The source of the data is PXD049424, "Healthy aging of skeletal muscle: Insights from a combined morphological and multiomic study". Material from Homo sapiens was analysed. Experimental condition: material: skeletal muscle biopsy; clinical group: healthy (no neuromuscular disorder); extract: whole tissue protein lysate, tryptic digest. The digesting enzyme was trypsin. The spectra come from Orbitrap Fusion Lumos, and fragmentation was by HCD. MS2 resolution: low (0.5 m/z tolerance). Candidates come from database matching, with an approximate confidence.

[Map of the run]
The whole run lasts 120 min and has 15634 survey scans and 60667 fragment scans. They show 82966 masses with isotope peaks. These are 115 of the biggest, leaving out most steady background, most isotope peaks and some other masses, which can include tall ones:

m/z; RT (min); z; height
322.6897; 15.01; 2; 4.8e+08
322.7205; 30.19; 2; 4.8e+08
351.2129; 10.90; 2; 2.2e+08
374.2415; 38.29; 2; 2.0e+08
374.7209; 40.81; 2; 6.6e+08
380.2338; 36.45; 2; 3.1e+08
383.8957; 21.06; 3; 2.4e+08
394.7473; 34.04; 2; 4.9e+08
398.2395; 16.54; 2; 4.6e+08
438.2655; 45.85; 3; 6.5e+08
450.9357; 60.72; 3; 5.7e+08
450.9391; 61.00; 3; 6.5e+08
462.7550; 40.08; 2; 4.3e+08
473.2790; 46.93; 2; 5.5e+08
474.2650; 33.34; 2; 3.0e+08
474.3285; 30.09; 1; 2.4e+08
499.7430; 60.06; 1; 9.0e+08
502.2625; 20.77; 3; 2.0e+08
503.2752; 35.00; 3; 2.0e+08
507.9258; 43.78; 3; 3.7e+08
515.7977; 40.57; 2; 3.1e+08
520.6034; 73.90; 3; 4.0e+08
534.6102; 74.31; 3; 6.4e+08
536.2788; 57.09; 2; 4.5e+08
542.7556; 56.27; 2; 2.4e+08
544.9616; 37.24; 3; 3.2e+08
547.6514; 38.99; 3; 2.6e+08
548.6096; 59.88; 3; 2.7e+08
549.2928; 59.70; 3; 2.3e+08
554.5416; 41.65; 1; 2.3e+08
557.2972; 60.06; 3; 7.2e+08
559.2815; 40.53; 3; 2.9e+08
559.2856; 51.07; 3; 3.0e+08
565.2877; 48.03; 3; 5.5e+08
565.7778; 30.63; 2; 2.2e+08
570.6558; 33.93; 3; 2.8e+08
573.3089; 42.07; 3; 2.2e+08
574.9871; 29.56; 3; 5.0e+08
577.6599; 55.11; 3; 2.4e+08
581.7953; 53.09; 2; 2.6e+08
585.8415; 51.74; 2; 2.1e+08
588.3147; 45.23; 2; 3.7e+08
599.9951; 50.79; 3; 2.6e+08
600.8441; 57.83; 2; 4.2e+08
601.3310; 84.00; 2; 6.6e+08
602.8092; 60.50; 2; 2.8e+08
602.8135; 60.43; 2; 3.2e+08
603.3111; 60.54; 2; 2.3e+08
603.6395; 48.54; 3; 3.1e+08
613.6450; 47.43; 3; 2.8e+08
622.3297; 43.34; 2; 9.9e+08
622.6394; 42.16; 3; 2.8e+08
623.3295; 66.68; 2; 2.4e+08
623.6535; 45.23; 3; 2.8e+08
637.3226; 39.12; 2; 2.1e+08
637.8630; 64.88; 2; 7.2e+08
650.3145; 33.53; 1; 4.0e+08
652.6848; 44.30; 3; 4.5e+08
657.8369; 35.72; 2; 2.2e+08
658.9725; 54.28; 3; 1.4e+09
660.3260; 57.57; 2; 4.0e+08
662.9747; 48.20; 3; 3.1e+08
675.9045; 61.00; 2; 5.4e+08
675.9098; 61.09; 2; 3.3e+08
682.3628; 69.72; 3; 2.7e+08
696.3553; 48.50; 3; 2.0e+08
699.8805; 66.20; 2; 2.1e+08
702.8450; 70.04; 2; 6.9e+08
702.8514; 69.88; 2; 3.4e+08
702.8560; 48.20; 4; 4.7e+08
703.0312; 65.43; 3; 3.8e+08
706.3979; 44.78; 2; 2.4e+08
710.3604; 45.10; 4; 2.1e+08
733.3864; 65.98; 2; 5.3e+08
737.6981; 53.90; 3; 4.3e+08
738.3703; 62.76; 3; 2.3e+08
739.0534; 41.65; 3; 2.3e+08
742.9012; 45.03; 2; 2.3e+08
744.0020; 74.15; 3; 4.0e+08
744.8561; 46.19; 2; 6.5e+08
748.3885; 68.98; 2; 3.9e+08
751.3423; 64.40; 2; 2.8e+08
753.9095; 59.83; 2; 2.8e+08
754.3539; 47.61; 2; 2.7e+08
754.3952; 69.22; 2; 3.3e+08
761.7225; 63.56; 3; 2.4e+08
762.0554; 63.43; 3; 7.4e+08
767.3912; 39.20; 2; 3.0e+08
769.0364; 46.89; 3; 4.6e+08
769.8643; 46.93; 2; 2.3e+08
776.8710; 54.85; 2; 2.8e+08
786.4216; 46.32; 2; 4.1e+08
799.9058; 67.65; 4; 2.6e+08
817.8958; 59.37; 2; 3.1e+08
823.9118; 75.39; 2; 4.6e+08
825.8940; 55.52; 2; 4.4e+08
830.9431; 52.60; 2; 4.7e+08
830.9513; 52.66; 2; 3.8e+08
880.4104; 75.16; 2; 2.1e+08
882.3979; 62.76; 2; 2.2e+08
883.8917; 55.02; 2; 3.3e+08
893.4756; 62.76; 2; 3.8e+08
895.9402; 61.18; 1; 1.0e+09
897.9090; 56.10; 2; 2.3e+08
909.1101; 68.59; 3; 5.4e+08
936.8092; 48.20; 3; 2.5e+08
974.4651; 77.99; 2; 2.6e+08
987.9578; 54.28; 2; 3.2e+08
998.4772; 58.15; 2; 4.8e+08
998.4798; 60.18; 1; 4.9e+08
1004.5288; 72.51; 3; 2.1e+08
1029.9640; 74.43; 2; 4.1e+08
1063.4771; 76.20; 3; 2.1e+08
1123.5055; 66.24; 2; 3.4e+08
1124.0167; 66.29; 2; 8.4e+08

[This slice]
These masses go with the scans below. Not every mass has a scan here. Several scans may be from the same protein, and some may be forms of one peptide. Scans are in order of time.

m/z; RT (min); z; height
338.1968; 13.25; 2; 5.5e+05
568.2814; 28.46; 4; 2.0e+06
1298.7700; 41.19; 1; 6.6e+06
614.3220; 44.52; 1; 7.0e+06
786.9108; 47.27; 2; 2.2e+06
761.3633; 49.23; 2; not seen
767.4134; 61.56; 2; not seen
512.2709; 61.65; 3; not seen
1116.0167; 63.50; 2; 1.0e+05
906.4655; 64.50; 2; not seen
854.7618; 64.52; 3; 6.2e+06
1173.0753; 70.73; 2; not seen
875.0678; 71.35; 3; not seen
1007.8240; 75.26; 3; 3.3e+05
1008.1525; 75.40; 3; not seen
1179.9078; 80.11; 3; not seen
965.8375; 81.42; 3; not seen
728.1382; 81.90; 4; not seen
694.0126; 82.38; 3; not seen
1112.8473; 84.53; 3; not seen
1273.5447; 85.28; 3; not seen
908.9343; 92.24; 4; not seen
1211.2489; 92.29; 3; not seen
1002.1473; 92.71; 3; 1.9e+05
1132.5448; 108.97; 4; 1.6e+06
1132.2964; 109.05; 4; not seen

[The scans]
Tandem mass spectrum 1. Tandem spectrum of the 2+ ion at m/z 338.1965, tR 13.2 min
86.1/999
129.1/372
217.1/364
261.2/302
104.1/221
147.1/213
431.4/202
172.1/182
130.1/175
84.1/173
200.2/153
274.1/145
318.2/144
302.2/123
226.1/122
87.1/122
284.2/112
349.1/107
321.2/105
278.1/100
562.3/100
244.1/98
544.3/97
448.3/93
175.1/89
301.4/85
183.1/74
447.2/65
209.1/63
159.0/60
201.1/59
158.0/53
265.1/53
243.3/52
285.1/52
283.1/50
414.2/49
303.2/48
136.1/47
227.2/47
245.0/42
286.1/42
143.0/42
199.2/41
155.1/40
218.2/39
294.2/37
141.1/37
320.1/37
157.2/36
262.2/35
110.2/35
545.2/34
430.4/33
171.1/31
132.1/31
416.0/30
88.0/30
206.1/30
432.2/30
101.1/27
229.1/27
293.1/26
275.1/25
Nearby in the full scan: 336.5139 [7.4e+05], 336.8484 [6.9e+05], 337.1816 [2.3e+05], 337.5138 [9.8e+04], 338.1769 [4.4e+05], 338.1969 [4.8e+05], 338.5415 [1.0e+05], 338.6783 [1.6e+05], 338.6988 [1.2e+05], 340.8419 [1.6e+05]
Candidate: unidentified

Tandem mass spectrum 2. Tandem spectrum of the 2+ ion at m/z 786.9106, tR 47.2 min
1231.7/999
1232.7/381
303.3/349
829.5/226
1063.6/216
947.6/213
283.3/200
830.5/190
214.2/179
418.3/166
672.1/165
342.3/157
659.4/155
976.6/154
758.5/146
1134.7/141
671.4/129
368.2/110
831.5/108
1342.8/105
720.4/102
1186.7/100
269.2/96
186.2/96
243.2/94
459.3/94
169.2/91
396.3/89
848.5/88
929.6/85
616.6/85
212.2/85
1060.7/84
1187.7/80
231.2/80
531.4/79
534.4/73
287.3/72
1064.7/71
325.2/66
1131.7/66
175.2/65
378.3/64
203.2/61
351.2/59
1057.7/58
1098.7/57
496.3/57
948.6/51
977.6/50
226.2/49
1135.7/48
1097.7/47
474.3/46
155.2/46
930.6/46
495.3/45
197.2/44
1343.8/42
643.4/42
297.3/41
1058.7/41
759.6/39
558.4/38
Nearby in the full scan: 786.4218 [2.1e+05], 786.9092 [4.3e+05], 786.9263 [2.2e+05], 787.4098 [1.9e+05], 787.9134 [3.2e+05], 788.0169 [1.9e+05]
Candidate: VNQPASFAVQLN[Deamidated]GAR
Probability correct: 90%
Source protein: Filamin-C (FLNC, Q14315)
Peak annotations:
y1: 175.2
y3: 303.3
y4: 418.3
y5: 531.4
y6: 659.4
y7: 758.5
y8: 829.5
y9: 976.6
y10: 1063.6
y11: 1134.7
y12: 1231.7
y12++: 616.6
b2: 214.2
b3: 342.3
y13-NH3: 1342.8
y13-H2O++: 671.4
b2-NH3: 197.2
b3-NH3: 325.2
a2: 186.2
y7 13C: 759.6
y9 13C: 977.6
y10 13C: 1064.7
y11 13C: 1135.7
y12 13C: 1232.7
y13-NH3 13C: 1343.8

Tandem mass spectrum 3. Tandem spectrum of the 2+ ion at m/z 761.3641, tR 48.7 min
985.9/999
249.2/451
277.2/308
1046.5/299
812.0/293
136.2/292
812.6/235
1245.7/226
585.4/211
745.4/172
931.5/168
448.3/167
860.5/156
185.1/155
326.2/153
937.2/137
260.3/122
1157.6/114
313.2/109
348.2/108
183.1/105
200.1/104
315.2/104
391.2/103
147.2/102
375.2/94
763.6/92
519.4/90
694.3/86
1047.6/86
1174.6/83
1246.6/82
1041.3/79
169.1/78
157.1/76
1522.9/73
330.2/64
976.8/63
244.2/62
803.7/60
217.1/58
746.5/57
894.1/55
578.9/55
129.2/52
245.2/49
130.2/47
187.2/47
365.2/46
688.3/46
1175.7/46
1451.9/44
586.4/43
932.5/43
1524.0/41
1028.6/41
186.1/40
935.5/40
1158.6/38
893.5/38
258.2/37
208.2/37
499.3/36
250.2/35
Candidate: LYAQDADGCPIDIK
Probability correct: 99%
Source protein: Filamin-C (FLNC, Q14315)
Peak annotations:
y1: 147.2
y2: 260.3
y3: 375.2
y5: 585.4
y6: 688.3
y7: 745.4
y8: 860.5
y9: 931.5
y10: 1046.5
y11: 1174.6
y12: 1245.7
b2: 277.2
b3: 348.2
y1-H2O: 129.2
y10-H2O: 1028.6
y11-NH3: 1157.6
y11-H2O++: 578.9
b3-H2O: 330.2
a2: 249.2
a4: 448.3
immonium Y: 136.2
y5 13C: 586.4
y7 13C: 746.5
y9 13C: 932.5
y10 13C: 1047.6
y11-NH3 13C: 1158.6
y11 13C: 1175.7
y12 13C: 1246.6

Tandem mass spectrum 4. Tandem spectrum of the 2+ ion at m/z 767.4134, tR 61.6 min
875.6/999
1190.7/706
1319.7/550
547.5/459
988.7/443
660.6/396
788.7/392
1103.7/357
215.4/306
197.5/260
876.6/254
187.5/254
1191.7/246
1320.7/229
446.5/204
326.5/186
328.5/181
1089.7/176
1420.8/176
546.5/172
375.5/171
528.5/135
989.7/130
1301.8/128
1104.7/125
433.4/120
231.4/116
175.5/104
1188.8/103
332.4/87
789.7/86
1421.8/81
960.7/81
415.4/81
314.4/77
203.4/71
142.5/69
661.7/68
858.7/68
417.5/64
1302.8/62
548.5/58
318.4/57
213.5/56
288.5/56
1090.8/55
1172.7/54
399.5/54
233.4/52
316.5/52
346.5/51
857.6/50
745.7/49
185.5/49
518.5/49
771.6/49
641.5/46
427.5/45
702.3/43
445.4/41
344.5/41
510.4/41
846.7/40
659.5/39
Candidate: ITESDLSQLTASIR
Probability correct: 99%
Source protein: Filamin-C (FLNC, Q14315)
Peak annotations:
y1: 175.5
y2: 288.5
y3: 375.5
y4: 446.5
y5: 547.5
y6: 660.6
y7: 788.7
y8: 875.6
y9: 988.7
y10: 1103.7
y11: 1190.7
y12: 1319.7
y13: 1420.8
b2: 215.4
b3: 344.5
b5: 546.5
b6: 659.5
y7-NH3: 771.6
y8-NH3: 858.7
y11-H2O: 1172.7
y12-H2O: 1301.8
b2-H2O: 197.5
b3-H2O: 326.5
b5-H2O: 528.5
b6-H2O: 641.5
a2: 187.5
a3: 316.5
a5: 518.5
a8: 846.7
y5 13C: 548.5
y6 13C: 661.7
y7 13C: 789.7
y8 13C: 876.6
y9 13C: 989.7
y10 13C: 1104.7
y11 13C: 1191.7
y12 13C: 1320.7
y13 13C: 1421.8

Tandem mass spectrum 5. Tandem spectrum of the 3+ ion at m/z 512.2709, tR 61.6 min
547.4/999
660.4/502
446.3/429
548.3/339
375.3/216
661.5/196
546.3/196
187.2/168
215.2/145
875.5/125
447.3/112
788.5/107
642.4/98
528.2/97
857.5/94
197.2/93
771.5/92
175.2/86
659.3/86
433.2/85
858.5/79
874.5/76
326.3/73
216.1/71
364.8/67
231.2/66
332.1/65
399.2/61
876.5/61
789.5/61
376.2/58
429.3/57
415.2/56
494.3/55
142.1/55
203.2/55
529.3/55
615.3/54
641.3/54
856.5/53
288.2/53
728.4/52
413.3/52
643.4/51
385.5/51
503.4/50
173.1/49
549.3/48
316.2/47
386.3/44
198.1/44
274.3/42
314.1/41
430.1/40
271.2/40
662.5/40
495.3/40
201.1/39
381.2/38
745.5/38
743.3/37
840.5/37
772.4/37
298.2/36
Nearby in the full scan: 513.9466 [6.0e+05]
Relative to scan 4, the neutral mass is about 0.98 Da heavier. Recurring here: scan 4's b5, b6, y1, y2, y3, y4, y5 and y6.
Candidate: ITESDLSQ[Deamidated]LTASIR
Probability correct: 60%
Lower-ranked matches: ITESDLSQLTASIR via the M+1 peak 15%
The extra dalton could be deamidation or an isotope peak.
Source protein: Filamin-C (FLNC, Q14315), if the peptide is right
Peak annotations (best match):
y1: 175.2
y2: 288.2
y3: 375.3
y4: 446.3
y5: 547.4
y6: 660.4
b2: 215.2
b5: 546.3
b6: 659.3
b8: 875.5
y2-NH3: 271.2
y6-H2O: 642.4
y7-H2O: 771.5
b2-H2O: 197.2
b4-H2O: 413.3
b5-H2O: 528.2
b6-H2O: 641.3
b7-H2O: 728.4
b8-H2O: 857.5
a2: 187.2
a3: 316.2
y3 13C: 376.2
y4 13C: 447.3
y5 13C: 548.3
y6 13C: 661.5

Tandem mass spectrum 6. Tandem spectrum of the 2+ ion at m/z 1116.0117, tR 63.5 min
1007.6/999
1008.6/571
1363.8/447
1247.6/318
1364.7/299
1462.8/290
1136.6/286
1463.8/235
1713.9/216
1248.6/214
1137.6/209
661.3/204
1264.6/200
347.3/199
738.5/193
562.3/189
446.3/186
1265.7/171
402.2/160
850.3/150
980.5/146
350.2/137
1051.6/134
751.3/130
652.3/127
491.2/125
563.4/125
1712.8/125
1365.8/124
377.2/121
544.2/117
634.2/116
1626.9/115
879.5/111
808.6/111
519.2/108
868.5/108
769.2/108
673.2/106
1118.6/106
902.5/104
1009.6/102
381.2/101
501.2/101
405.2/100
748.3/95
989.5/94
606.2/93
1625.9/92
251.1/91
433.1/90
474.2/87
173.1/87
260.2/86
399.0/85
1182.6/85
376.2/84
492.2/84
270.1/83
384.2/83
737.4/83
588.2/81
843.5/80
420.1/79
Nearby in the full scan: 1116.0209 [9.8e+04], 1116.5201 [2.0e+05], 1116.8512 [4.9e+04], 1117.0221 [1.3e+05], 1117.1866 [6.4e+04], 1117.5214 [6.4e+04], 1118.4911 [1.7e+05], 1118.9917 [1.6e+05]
Candidate: DGSCGVSYVVQEPGDYEVSIK
Probability correct: 99%
Source protein: Filamin-C (FLNC, Q14315)
Peak annotations:
y3: 347.3
y4: 446.3
y6: 738.5
y9: 1007.6
y10: 1136.6
y11: 1264.6
y12: 1363.8
y13: 1462.8
y14: 1625.9
y15: 1712.8
b2: 173.1
b5: 420.1
b6: 519.2
b7: 606.2
b8: 769.2
b9: 868.5
y9-H2O: 989.5
y10-H2O: 1118.6
y11-NH3: 1247.6
b5-H2O: 402.2
b6-H2O: 501.2
b7-H2O: 588.2
b8-H2O: 751.3
b9-H2O: 850.3
a6: 491.2
b3 or y2: 260.2
y9 13C: 1008.6
y10 13C: 1137.6
y11-NH3 13C: 1248.6
y11 13C: 1265.7
y12 13C: 1364.7
y13 13C: 1463.8
y14 13C: 1626.9

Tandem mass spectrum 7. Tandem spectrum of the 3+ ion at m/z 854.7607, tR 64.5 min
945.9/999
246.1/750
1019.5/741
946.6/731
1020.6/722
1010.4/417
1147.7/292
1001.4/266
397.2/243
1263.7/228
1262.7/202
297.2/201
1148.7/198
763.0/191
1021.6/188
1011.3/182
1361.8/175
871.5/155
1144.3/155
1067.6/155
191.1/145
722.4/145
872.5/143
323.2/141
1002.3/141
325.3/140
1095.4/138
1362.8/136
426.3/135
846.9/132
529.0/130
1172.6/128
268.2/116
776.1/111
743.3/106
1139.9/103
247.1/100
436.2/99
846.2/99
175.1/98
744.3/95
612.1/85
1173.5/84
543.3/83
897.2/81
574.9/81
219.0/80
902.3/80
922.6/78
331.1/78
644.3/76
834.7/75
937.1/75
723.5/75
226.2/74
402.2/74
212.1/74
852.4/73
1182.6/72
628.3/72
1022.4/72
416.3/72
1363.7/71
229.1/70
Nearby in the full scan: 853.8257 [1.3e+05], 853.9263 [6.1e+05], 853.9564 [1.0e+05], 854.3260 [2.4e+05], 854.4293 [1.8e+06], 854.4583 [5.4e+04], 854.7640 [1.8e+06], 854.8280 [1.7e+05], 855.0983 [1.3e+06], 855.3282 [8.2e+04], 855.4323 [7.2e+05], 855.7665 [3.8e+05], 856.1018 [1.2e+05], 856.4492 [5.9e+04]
Candidate: no peptide assigned

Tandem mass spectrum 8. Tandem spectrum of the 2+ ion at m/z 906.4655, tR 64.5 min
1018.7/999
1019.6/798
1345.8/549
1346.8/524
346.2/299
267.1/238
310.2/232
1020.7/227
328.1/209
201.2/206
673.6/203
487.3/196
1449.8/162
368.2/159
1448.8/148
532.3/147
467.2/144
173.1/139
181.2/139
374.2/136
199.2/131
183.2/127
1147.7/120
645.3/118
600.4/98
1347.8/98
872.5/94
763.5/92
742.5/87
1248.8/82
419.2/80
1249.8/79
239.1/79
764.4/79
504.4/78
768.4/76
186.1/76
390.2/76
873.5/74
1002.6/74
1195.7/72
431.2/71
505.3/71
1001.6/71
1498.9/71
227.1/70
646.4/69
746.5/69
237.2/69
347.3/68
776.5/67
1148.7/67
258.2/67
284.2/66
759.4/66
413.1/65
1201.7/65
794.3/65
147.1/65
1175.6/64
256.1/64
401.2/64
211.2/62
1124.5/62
Candidate: VTYCPTEPGTYIINIK
Probability correct: 99%
Source protein: Filamin-C (FLNC, Q14315)
Peak annotations:
y1: 147.1
y3: 374.2
y4: 487.3
y5: 600.4
y6: 763.5
y9: 1018.7
y10: 1147.7
y11: 1248.8
y12: 1345.8
y12++: 673.6
y13: 1448.8
b2: 201.2
b4: 467.2
b7: 794.3
y6-NH3: 746.5
y9-NH3: 1001.6
b2-H2O: 183.2
b3-H2O: 346.2
b7-H2O: 776.5
a2: 173.1
y9 13C: 1019.6
y10 13C: 1148.7
y11 13C: 1249.8
y12 13C: 1346.8
y13 13C: 1449.8

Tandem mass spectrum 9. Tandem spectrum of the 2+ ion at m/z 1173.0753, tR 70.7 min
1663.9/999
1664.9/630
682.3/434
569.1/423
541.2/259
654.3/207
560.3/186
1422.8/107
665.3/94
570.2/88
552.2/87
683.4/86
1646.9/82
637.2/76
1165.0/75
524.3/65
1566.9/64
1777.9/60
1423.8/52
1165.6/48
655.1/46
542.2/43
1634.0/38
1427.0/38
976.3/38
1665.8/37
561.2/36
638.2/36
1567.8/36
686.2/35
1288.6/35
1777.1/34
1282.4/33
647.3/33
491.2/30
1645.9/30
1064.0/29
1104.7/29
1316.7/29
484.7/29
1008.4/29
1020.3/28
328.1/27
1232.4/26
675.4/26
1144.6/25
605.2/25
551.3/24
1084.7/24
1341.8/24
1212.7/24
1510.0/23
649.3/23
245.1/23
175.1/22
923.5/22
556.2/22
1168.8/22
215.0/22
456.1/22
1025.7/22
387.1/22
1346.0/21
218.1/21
Candidate: YD[Dehydrated]GNHIPGSPLQFYVDAINSR
Probability correct: 80%
Source protein: Filamin-C (FLNC, Q14315), if the peptide is right
Peak annotations:
y1: 175.1
y5: 560.3
y6: 675.4
y9: 1084.7
y10: 1212.7
y12: 1422.8
y14: 1566.9
y15: 1663.9
b5: 569.1
b6: 682.3
b9: 923.5
y2-NH3: 245.1
y15-H2O: 1645.9
y15-NH3: 1646.9
b5-H2O: 551.3
b5-NH3: 552.2
b6-NH3: 665.3
a5: 541.2
a6: 654.3
y5 13C: 561.2
b5 13C: 570.2
b6 13C: 683.4
y12 13C: 1423.8
y14 13C: 1567.8
y15 13C: 1664.9

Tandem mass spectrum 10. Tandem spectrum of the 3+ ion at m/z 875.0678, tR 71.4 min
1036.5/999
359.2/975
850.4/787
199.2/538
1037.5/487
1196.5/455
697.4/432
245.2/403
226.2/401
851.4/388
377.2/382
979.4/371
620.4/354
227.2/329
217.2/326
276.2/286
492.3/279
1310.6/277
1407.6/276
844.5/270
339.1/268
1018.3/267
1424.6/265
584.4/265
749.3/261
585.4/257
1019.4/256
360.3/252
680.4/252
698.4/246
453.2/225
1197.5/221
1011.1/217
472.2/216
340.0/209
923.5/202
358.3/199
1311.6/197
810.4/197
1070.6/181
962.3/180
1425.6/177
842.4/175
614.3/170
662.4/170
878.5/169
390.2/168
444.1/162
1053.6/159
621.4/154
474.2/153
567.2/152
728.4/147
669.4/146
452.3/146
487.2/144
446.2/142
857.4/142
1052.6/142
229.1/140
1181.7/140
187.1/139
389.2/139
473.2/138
Candidate: LLPFNPQLFQNN[Deamidated]C[Carbamidomethyl]GETEQDTEK
Probability correct: 40%
Lower-ranked matches: LLPFNPQLFQN[Deamidated]NC[Carbamidomethyl]GETEQDTEK 25%; LLPFNPQLFQ[Deamidated]NNC[Carbamidomethyl]GETEQDTEK 15%; LLPFNPQLFQNNC[Carbamidomethyl]GETEQDTEK via the M+1 peak 15%
Source protein: Endonuclease domain-containing 1 protein (ENDOD1, O94919)
Peak annotations (best match):
y2: 276.2
y3: 377.2
y4: 492.3
y5: 620.4
y6: 749.3
y7: 850.4
y8: 979.4
y9: 1036.5
y10: 1196.5
b7: 810.4
b8: 923.5
b9: 1070.6
y3-H2O: 359.2
y4-H2O: 474.2
y12-H2O: 1407.6
y17-H2O++: 1011.1
b9-H2O: 1052.6
b9-NH3: 1053.6
b10-NH3: 1181.7
b15-H2O++: 878.5
a2: 199.2
y3-H2O 13C: 360.3
y5 13C: 621.4
y7 13C: 851.4
y9 13C: 1037.5
y10 13C: 1197.5

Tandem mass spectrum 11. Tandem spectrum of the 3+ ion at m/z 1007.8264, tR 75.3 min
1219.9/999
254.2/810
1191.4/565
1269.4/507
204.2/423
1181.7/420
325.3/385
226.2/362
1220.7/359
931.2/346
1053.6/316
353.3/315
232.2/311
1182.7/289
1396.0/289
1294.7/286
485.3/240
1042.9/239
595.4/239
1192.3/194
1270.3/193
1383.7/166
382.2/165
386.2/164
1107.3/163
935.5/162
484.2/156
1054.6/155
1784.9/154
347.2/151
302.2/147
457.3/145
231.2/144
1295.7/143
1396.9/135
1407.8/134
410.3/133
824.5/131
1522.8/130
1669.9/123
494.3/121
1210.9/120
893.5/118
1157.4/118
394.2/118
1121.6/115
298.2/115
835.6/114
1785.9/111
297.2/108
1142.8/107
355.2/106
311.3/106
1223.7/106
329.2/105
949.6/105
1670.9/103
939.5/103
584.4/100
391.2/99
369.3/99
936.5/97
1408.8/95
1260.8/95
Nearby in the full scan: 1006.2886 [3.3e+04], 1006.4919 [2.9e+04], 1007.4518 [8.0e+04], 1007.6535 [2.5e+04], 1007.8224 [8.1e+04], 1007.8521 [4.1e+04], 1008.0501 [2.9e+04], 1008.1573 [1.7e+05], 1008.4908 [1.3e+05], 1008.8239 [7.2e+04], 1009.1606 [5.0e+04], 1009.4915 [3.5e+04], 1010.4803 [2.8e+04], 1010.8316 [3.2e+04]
Candidate: C[Carbamidomethyl]APGVVGPAEADIDFDIIKNDNDTFTVK
Probability correct: 99%
Source protein: Filamin-C (FLNC, Q14315)
Peak annotations:
y3: 347.2
y4: 494.3
y5: 595.4
y5++: 298.2
y7: 824.5
y8: 939.5
y9: 1053.6
y10: 1181.7
y11: 1294.7
y12: 1407.8
y13: 1522.8
y14: 1669.9
y14++: 835.6
y15: 1784.9
y16++: 949.6
y18++: 1042.9
y19++: 1107.3
y20++: 1142.8
y21++: 1191.4
y22++: 1219.9
y23++: 1269.4
y26++: 1396.0
y26+++: 931.2
b2: 232.2
b3: 329.2
b4: 386.2
b5: 485.3
b6: 584.4
b3-H2O: 311.3
a2: 204.2
a5: 457.3
y9 13C: 1054.6
y10 13C: 1182.7
y11 13C: 1295.7
y12 13C: 1408.8
y14 13C: 1670.9
y15 13C: 1785.9

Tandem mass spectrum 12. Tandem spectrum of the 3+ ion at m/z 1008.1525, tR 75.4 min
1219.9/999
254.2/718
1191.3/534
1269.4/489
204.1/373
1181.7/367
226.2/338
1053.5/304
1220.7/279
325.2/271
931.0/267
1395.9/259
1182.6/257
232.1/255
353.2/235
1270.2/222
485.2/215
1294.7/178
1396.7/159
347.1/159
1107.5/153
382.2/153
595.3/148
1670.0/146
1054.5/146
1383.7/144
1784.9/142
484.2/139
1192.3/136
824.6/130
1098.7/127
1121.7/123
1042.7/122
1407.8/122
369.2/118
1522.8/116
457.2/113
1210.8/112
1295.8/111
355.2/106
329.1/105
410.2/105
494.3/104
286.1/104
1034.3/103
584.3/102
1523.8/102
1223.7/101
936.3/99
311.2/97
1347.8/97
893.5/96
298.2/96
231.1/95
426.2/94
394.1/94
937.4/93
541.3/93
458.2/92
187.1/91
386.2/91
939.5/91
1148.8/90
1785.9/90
Candidate: C[Carbamidomethyl]APGVVGPAEADIDFDIIKN[Deamidated]DNDTFTVK
Probability correct: 30%
Lower-ranked matches: C[Carbamidomethyl]APGVVGPAEADIDFDIIKNDNDTFTVK via the M+1 peak 15%
The extra dalton could be deamidation or an isotope peak.
Source protein: Filamin-C (FLNC, Q14315), if the peptide is right
Peak annotations (best match):
y3: 347.1
y4: 494.3
y5: 595.3
y5++: 298.2
y7: 824.6
y8: 939.5
y9: 1054.5
y13: 1523.8
y15++: 893.5
y19++: 1107.5
y21++: 1191.3
y22++: 1219.9
y23++: 1269.4
y25++: 1347.8
y26++: 1396.7
b2: 232.1
b3: 329.1
b4: 386.2
b5: 485.2
b6: 584.3
b20++: 1042.7
y19-H2O++: 1098.7
b3-H2O: 311.2
a2: 204.1
a5: 457.2

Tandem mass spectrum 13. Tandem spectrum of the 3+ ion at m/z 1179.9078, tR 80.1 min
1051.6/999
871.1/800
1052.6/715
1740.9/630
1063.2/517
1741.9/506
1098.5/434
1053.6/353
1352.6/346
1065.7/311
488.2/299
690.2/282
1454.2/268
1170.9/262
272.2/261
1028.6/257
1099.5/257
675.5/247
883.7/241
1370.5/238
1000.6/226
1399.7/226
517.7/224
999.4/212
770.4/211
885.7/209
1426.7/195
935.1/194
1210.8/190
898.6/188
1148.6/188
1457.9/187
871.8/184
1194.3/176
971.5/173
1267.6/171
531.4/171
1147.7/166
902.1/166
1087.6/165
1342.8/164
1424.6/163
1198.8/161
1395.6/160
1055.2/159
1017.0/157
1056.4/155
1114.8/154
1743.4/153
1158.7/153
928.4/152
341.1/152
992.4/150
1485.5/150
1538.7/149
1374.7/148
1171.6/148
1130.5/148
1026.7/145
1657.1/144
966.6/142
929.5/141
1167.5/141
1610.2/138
Candidate: AGPDVVEMEAVVSEPSAGAPGC[Carbamidomethyl]C[Carbamidomethyl]SGAPALGLTQVPR via the M+1 peak
Probability correct: 90%
Source protein: PGC-1 and ERR-induced regulator in muscle protein 1 (PERM1, Q5SV97)
Peak annotations:
y2: 272.2
y7: 770.4
y8: 883.7
y10: 1051.6
y14: 1426.7
y17: 1740.9
y17++: 871.1
y19++: 935.1
b4: 341.1
b9: 928.4
b10: 999.4
b11: 1098.5
b14-H2O: 1395.6
y10 13C: 1052.6
b11 13C: 1099.5
y17 13C: 1741.9

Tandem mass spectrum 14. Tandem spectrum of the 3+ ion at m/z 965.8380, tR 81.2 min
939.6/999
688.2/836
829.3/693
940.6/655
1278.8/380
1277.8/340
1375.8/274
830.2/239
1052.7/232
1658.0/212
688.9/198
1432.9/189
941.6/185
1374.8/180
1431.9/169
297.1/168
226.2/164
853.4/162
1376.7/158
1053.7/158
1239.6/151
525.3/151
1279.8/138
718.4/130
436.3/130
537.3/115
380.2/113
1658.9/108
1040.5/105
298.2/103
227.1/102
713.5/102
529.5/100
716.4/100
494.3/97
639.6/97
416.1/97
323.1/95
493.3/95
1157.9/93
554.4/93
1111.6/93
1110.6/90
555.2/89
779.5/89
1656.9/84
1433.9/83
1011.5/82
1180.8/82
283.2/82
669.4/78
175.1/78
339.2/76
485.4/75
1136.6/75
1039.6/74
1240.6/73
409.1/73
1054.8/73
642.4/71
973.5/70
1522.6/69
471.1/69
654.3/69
Candidate: EQEPAQLN[Deamidated]GAAEPGAGPPQLPEALLLQR
Probability correct: 80%
Lower-ranked matches: EQEPAQ[Deamidated]LNGAAEPGAGPPQLPEALLLQR 15%
The fragments leave the site open.
Source protein: Alpha-1-syntrophin (SNTA1, Q13424)
Peak annotations (best match):
y1: 175.1
y4: 529.5
y5: 642.4
y6: 713.5
y8: 939.6
y9: 1052.7
y10: 1180.8
y11: 1277.8
y11++: 639.6
y12: 1374.8
y12++: 688.2
y13: 1431.9
y13++: 716.4
y16: 1656.9
y16++: 829.3
b10: 1039.6
b11: 1110.6
b12: 1239.6
b5-H2O: 537.3
b7-NH3: 779.5
a10: 1011.5
y8 13C: 940.6
y9 13C: 1053.7
y13 13C: 1432.9

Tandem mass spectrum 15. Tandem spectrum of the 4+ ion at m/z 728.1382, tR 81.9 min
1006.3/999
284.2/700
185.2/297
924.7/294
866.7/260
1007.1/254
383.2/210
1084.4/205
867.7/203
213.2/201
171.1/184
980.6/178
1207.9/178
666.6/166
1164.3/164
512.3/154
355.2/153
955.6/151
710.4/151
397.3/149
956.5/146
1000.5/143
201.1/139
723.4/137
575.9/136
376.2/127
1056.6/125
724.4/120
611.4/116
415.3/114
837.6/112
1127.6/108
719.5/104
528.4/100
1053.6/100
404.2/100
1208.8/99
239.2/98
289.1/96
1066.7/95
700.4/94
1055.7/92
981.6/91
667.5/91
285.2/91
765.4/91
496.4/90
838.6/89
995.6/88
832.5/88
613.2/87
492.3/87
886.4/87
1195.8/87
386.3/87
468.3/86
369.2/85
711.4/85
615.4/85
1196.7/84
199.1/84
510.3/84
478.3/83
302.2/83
Candidate: VALVLSGCGVYDGTEIHEASAILVHLSR
Probability correct: 99%
Source protein: Glutamine amidotransferase-like class 1 domain-containing protein 3, mitochondrial (GATD3, P0DPI2)
Peak annotations:
y4: 512.3
y5: 611.4
y7: 837.6
y9: 995.6
y10: 1066.7
y11: 1195.8
y17++: 924.7
y18++: 1006.3
y19++: 1055.7
y20++: 1084.4
y22++: 1164.3
y23++: 1207.9
b2: 171.1
b3: 284.2
b4: 383.2
b5: 496.4
b5-H2O: 478.3

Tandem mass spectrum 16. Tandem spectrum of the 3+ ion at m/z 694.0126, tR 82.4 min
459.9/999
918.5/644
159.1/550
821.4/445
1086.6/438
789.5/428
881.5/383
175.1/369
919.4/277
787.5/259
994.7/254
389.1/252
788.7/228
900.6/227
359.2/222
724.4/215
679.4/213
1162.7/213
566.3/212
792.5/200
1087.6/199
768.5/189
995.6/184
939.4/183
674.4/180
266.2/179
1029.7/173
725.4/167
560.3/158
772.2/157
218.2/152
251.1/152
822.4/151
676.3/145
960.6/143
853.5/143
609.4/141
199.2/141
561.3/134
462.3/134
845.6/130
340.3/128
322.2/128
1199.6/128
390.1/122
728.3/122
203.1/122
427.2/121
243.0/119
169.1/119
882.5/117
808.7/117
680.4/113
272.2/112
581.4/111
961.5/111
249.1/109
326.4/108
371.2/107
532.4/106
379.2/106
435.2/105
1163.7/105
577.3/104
Candidate: DSPFIAHILPAPPDCFPDK
Probability correct: 99%
Source protein: Filamin-C (FLNC, Q14315)
Peak annotations:
y3: 359.2
y5: 609.4
y6: 724.4
y7: 821.4
y8: 918.5
y8++: 459.9
y10: 1086.6
y11: 1199.6
y17++: 939.4
b2: 203.1
b5: 560.3
b7: 768.5
b8: 881.5
b9: 994.7
b11: 1162.7
a2: 175.1
a3: 272.2
a5: 532.4
a8: 853.5
y7 13C: 822.4
b8 13C: 882.5
y8 13C: 919.4
b9 13C: 995.6
y10 13C: 1087.6
b11 13C: 1163.7

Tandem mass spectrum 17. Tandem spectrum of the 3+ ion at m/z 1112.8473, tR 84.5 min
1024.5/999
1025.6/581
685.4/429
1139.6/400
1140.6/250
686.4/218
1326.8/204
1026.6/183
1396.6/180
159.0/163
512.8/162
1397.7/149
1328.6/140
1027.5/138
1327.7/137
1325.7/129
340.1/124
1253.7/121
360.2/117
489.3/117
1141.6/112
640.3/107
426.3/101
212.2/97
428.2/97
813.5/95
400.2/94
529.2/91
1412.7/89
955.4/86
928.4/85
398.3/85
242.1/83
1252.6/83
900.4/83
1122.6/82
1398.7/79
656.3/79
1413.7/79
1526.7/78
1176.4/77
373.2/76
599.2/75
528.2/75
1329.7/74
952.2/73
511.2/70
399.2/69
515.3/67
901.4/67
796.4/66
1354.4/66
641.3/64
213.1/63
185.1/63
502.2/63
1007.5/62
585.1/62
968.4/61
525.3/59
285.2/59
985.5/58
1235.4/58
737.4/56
Candidate: ALGALVDNC[Carbamidomethyl]APGLC[Carbamidomethyl]PDWEAWDPNQPVENAR via the M+1 peak
Probability correct: 70%
Lower-ranked matches: ALGALVDNC[Carbamidomethyl]APGLC[Carbamidomethyl]PDWEAWDPN[Deamidated]QPVENAR 10%
The extra dalton could be deamidation or an isotope peak.
Source protein: Filamin-C (FLNC, Q14315)
Peak annotations (best match):
y3: 360.2
y4: 489.3
y6: 685.4
y7: 813.5
y9: 1024.5
y9++: 512.8
y11: 1325.7
y12: 1396.6
b2: 185.1
b3: 242.1
b5: 426.3
b6: 525.3
b7: 640.3
b10: 985.5
b13: 1252.6
b14: 1412.7
y7-NH3: 796.4
y9-NH3: 1007.5
b8-NH3: 737.4
b10-NH3: 968.4
a4: 285.2
a5: 398.3
b12-NH3 or y10-NH3: 1122.6
b12 or y10: 1139.6
immonium W: 159.0
y6 13C: 686.4
y9 13C: 1025.6
y12 13C: 1397.7
b14 13C: 1413.7

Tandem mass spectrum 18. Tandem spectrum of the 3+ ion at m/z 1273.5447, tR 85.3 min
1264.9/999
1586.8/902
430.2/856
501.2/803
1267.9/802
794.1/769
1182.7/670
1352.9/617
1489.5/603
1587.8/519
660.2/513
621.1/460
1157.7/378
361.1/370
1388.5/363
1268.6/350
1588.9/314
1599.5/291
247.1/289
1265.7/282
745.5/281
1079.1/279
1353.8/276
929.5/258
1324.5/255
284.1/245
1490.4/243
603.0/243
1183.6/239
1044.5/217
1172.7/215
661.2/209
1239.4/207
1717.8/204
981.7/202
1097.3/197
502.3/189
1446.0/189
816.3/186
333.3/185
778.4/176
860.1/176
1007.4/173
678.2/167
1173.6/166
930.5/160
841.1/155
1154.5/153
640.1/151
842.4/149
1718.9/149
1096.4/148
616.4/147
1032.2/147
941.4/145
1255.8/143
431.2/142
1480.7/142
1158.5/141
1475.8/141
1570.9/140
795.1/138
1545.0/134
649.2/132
Candidate: [Formyl]-MM[Oxidation]NNSGYSDAGLGLGDETDEMPSTEKDLAEDAPWK
Probability correct: 40%
Lower-ranked matches: [Formyl]-M[Oxidation]MNNSGYSDAGLGLGDETDEMPSTEKDLAEDAPWK 10%
The fragments leave the site open.
Source protein: Filamin-C (FLNC, Q14315), if the peptide is right
Peak annotations (best match):
y2: 333.3
y3: 430.2
y4: 501.2
y5: 616.4
y7: 816.3
y8: 929.5
y9: 1044.5
y10: 1172.7
y14: 1586.8
y14++: 794.1
y15: 1717.8
y17++: 981.7
y18++: 1032.2
y19++: 1096.4
y21++: 1182.7
y22++: 1239.4
y25++: 1352.9
y29++: 1570.9
y30++: 1599.5
b7: 842.4
b10-H2O: 1097.3
y6 or y13++: 745.5
y20++ or b11-H2O: 1154.5
y26++ or b26++: 1388.5
y27++ or b27++: 1446.0
y28-NH3++ or y28-H2O++: 1480.7
y28++ or y13: 1489.5
y3 13C: 431.2
y4 13C: 502.3
y8 13C: 930.5
y10 13C: 1173.6
y14 13C: 1587.8
y15 13C: 1718.9

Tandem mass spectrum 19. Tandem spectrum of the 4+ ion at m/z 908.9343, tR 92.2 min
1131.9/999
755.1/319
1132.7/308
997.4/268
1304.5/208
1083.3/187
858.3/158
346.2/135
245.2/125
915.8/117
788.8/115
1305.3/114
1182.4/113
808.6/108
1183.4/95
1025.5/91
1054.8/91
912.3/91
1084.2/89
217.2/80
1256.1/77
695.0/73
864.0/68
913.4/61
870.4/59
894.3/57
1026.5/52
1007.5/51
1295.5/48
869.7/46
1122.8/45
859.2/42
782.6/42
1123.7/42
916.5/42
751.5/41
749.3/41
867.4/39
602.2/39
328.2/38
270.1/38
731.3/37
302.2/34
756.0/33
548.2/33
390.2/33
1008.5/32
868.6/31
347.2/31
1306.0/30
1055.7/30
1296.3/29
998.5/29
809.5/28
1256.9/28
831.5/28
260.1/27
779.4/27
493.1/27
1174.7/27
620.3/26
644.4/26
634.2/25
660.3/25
Candidate: DGSC[Carbamidomethyl]TVEYIPFTPGDYDVN[Deamidated]ITFGGRPIPGSPFR
Probability correct: 80%
Lower-ranked matches: DGSC[Carbamidomethyl]TVEYIPFTPGDYDVNITFGGRPIPGSPFR via the M+1 peak 10%
The extra dalton could be deamidation or an isotope peak.
Source protein: Filamin-C (FLNC, Q14315)
Peak annotations (best match):
y6: 660.3
y12++: 644.4
y13++: 695.0
y14++: 751.5
y16++: 858.3
y17++: 915.8
y19++: 1054.8
y21++: 1131.9
y21+++: 755.1
y22++: 1182.4
y22+++: 788.8
y23++: 1256.1
b3: 260.1
b6: 620.3
b7: 749.3
b8: 912.3
b9: 1025.5
b6-H2O: 602.2
b7-H2O: 731.3
b8-H2O: 894.3
y18++ or a9: 997.4
y20++ or y10: 1083.3
y24++ or b24++: 1304.5
b8 13C: 913.4

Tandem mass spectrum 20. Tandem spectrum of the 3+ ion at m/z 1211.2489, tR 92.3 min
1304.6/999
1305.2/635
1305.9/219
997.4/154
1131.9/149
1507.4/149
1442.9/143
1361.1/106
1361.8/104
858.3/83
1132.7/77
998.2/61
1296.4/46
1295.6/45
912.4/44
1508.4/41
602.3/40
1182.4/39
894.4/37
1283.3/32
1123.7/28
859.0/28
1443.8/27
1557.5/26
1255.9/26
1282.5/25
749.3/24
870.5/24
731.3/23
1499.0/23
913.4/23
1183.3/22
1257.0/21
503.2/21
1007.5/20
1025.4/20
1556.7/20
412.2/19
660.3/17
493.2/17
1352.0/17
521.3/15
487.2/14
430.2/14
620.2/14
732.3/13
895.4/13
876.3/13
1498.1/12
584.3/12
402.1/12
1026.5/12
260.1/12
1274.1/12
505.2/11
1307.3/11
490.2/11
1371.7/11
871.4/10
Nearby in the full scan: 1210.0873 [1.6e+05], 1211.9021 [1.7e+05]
Candidate: DGSC[Carbamidomethyl]TVEYIPFTPGDYDVNITFGGRPIPGSPFR
Probability correct: 90%
Source protein: Filamin-C (FLNC, Q14315)
Peak annotations:
y8: 870.5
y16++: 858.3
y21++: 1131.9
y22++: 1182.4
y23++: 1255.9
y24++: 1304.6
y25++: 1361.1
y28++: 1556.7
b7: 749.3
b8: 912.4
b9: 1025.4
y11-NH3: 1123.7
b5-H2O: 503.2
b6-H2O: 602.3
b7-H2O: 731.3
b8-H2O: 894.4
b9-H2O: 1007.5
y18++ or a9: 997.4
b7-H2O 13C: 732.3
y8 13C: 871.4
b8-H2O 13C: 895.4
b8 13C: 913.4

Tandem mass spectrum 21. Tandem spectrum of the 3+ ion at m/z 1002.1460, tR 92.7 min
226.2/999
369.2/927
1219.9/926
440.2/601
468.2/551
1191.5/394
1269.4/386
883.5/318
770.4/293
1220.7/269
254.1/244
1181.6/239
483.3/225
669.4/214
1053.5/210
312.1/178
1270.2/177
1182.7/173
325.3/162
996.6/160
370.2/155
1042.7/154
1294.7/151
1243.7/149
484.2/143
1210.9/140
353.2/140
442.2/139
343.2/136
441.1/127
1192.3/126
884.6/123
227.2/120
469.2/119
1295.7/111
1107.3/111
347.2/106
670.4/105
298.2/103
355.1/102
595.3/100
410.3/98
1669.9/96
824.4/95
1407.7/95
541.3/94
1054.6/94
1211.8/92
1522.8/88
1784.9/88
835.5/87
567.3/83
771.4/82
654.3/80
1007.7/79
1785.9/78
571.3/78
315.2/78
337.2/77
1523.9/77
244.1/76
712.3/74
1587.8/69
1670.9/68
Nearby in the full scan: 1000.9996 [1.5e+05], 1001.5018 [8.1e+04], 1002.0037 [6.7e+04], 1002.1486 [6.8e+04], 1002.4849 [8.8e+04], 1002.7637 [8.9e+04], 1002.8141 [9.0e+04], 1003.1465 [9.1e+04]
Compared with scan 11, the neutral mass is about 17.04 Da lighter. Recurring here: that scan's y14, y14++, y15, y18++, y19++, y21++, y22++ and y23++. Moved by the same mass: scan 11's b3 to 312.1, b4 to 369.2, b5 to 468.2, b6 to 567.3.
Candidate: C[Pyro-carbamidomethyl]APGVVGPAEADIDFDIIKNDNDTFTVK
Probability correct: 70%
Source protein: Filamin-C (FLNC, Q14315), if the peptide is right
Peak annotations:
y3: 347.2
y5: 595.3
y5++: 298.2
y7: 824.4
y9: 1053.5
y10: 1181.6
y11: 1294.7
y12: 1407.7
y13: 1522.8
y14: 1669.9
y14++: 835.5
y15: 1784.9
y18++: 1042.7
y19++: 1107.3
y21++: 1191.5
y22++: 1219.9
y23++: 1269.4
b3: 312.1
b4: 369.2
b5: 468.2
b6: 567.3
a5: 440.2
b4 13C: 370.2
b5 13C: 469.2
y9 13C: 1054.6
y10 13C: 1182.7
y11 13C: 1295.7
y13 13C: 1523.9
y14 13C: 1670.9
y15 13C: 1785.9

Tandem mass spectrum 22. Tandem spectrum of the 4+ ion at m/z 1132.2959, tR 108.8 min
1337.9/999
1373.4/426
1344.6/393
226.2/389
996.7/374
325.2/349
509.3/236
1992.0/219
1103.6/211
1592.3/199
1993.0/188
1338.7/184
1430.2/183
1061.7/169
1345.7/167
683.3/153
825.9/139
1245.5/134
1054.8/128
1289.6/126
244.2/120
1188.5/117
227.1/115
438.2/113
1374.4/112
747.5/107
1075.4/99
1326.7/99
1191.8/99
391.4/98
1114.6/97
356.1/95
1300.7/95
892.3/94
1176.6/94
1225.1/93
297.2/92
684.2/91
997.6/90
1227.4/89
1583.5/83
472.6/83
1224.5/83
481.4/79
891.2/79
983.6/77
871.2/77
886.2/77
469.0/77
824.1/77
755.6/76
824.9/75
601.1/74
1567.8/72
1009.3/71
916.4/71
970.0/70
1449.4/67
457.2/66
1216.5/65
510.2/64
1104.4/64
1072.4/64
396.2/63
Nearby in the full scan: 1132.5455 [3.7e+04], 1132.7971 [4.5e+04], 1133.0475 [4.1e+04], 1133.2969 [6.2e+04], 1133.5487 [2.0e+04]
Candidate: EAMQQADDWLGVPQVIAPEEIVDPNVDEHSVMTYLSQFPK
Probability correct: 90%
Source protein: Filamin-C (FLNC, Q14315)
Peak annotations:
y2: 244.2
y3: 391.4
y8: 983.6
y9: 1114.6
y11: 1300.7
y15++: 891.2
y17: 1992.0
y17++: 996.7
y19++: 1103.6
y21++: 1224.5
y22++: 1289.6
y23++: 1337.9
y23+++: 892.3
y24++: 1373.4
y25++: 1430.2
y28++: 1592.3
y28+++: 1061.7
b9: 1075.4
b10: 1188.5
b11: 1245.5
b12: 1344.6
y2-H2O: 226.2
b8-H2O: 871.2
b12-H2O: 1326.7
b12 13C: 1345.7
y17 13C: 1993.0

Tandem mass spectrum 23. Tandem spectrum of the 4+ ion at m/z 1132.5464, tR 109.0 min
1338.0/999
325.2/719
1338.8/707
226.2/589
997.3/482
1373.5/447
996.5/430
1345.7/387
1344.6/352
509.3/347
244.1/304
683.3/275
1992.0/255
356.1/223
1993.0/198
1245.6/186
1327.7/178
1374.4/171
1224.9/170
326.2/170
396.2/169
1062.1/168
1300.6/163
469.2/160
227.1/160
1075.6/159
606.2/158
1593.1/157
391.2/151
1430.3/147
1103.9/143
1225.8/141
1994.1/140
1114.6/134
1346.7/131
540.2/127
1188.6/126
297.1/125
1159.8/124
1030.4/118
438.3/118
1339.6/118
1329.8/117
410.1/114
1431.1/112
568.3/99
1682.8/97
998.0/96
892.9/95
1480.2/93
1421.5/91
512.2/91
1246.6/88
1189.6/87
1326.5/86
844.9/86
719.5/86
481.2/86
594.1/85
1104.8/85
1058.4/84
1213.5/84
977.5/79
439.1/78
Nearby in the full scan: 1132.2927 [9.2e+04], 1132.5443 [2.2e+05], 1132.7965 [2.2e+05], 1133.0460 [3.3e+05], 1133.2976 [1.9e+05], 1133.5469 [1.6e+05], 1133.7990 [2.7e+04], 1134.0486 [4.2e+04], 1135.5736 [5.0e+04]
Candidate: EAMQQADDWLGVPQVIAPEEIVDPNVDEHSVMTYLSQFPK via the M+1 peak
Probability correct: 75%
Lower-ranked matches: EAMQQADDWLGVPQVIAPEEIVDPN[Deamidated]VDEHSVMTYLSQFPK 10%
Source protein: Filamin-C (FLNC, Q14315)
Peak annotations (best match):
y2: 244.1
y3: 391.2
y5: 606.2
y6: 719.5
y9: 1114.6
y11: 1300.6
y17: 1992.0
y17++: 996.5
y21++: 1224.9
y23++: 1338.0
b9: 1075.6
b10: 1188.6
b11: 1245.6
b12: 1344.6
y2-H2O: 226.2
b9-NH3: 1058.4
b12-H2O: 1326.5
y10 or y32+++: 1213.5
b25++ or y24++: 1373.5
b10 13C: 1189.6
b11 13C: 1246.6
y17 13C: 1993.0

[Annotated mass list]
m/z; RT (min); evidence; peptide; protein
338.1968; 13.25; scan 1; unknown; -
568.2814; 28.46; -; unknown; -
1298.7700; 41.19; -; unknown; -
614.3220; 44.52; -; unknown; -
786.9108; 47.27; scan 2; VNQPASFAVQLN[Deamidated]GAR; FLNC
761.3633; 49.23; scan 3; LYAQDADGCPIDIK; FLNC
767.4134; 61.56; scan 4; ITESDLSQLTASIR; FLNC
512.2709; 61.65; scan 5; ITESDLSQ[Deamidated]LTASIR (uncertain); FLNC, if the peptide is right
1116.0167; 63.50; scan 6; DGSCGVSYVVQEPGDYEVSIK; FLNC
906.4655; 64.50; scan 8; VTYCPTEPGTYIINIK; FLNC
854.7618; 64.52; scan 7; unknown; -
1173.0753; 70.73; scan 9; YD[Dehydrated]GNHIPGSPLQFYVDAINSR (uncertain); FLNC, if the peptide is right
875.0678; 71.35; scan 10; LLPFNPQLFQNN[Deamidated]C[Carbamidomethyl]GETEQDTEK (modification uncertain); ENDOD1
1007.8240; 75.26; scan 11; C[Carbamidomethyl]APGVVGPAEADIDFDIIKNDNDTFTVK; FLNC
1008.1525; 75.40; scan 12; C[Carbamidomethyl]APGVVGPAEADIDFDIIKN[Deamidated]DNDTFTVK (only a guess); FLNC, if the peptide is right
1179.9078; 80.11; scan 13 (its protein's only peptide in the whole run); AGPDVVEMEAVVSEPSAGAPGC[Carbamidomethyl]C[Carbamidomethyl]SGAPALGLTQVPR via the M+1 peak; PERM1 (rests on one peptide)
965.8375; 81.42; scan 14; EQEPAQLN[Deamidated]GAAEPGAGPPQLPEALLLQR (site uncertain); SNTA1
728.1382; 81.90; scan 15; VALVLSGCGVYDGTEIHEASAILVHLSR; GATD3
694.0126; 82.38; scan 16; DSPFIAHILPAPPDCFPDK; FLNC
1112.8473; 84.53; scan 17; ALGALVDNC[Carbamidomethyl]APGLC[Carbamidomethyl]PDWEAWDPNQPVENAR via the M+1 peak (uncertain); FLNC
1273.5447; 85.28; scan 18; [Formyl]-MM[Oxidation]NNSGYSDAGLGLGDETDEMPSTEKDLAEDAPWK (only a guess); FLNC, if the peptide is right
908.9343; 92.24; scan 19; DGSC[Carbamidomethyl]TVEYIPFTPGDYDVN[Deamidated]ITFGGRPIPGSPFR (uncertain); FLNC
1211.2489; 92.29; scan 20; DGSC[Carbamidomethyl]TVEYIPFTPGDYDVNITFGGRPIPGSPFR; FLNC
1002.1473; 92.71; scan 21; C[Pyro-carbamidomethyl]APGVVGPAEADIDFDIIKNDNDTFTVK (uncertain); FLNC, if the peptide is right
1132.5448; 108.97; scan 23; EAMQQADDWLGVPQVIAPEEIVDPNVDEHSVMTYLSQFPK via the M+1 peak (modification uncertain); FLNC
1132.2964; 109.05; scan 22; EAMQQADDWLGVPQVIAPEEIVDPNVDEHSVMTYLSQFPK; FLNC

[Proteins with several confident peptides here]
- Scans 2, 3, 4, 6, 8, 11, 16, 17, 19, 20, 22 and 23: 10 peptides of Filamin-C (FLNC, Q14315). These scans cover residues 190-259, 651-669, 704-717, 805-832, 1402-1434, 1969-1982, 2098-2113, 2366-2386 and 2423-2437 of its 2725 residues. Scans 5, 9, 12, 18 and 21 may belong here too.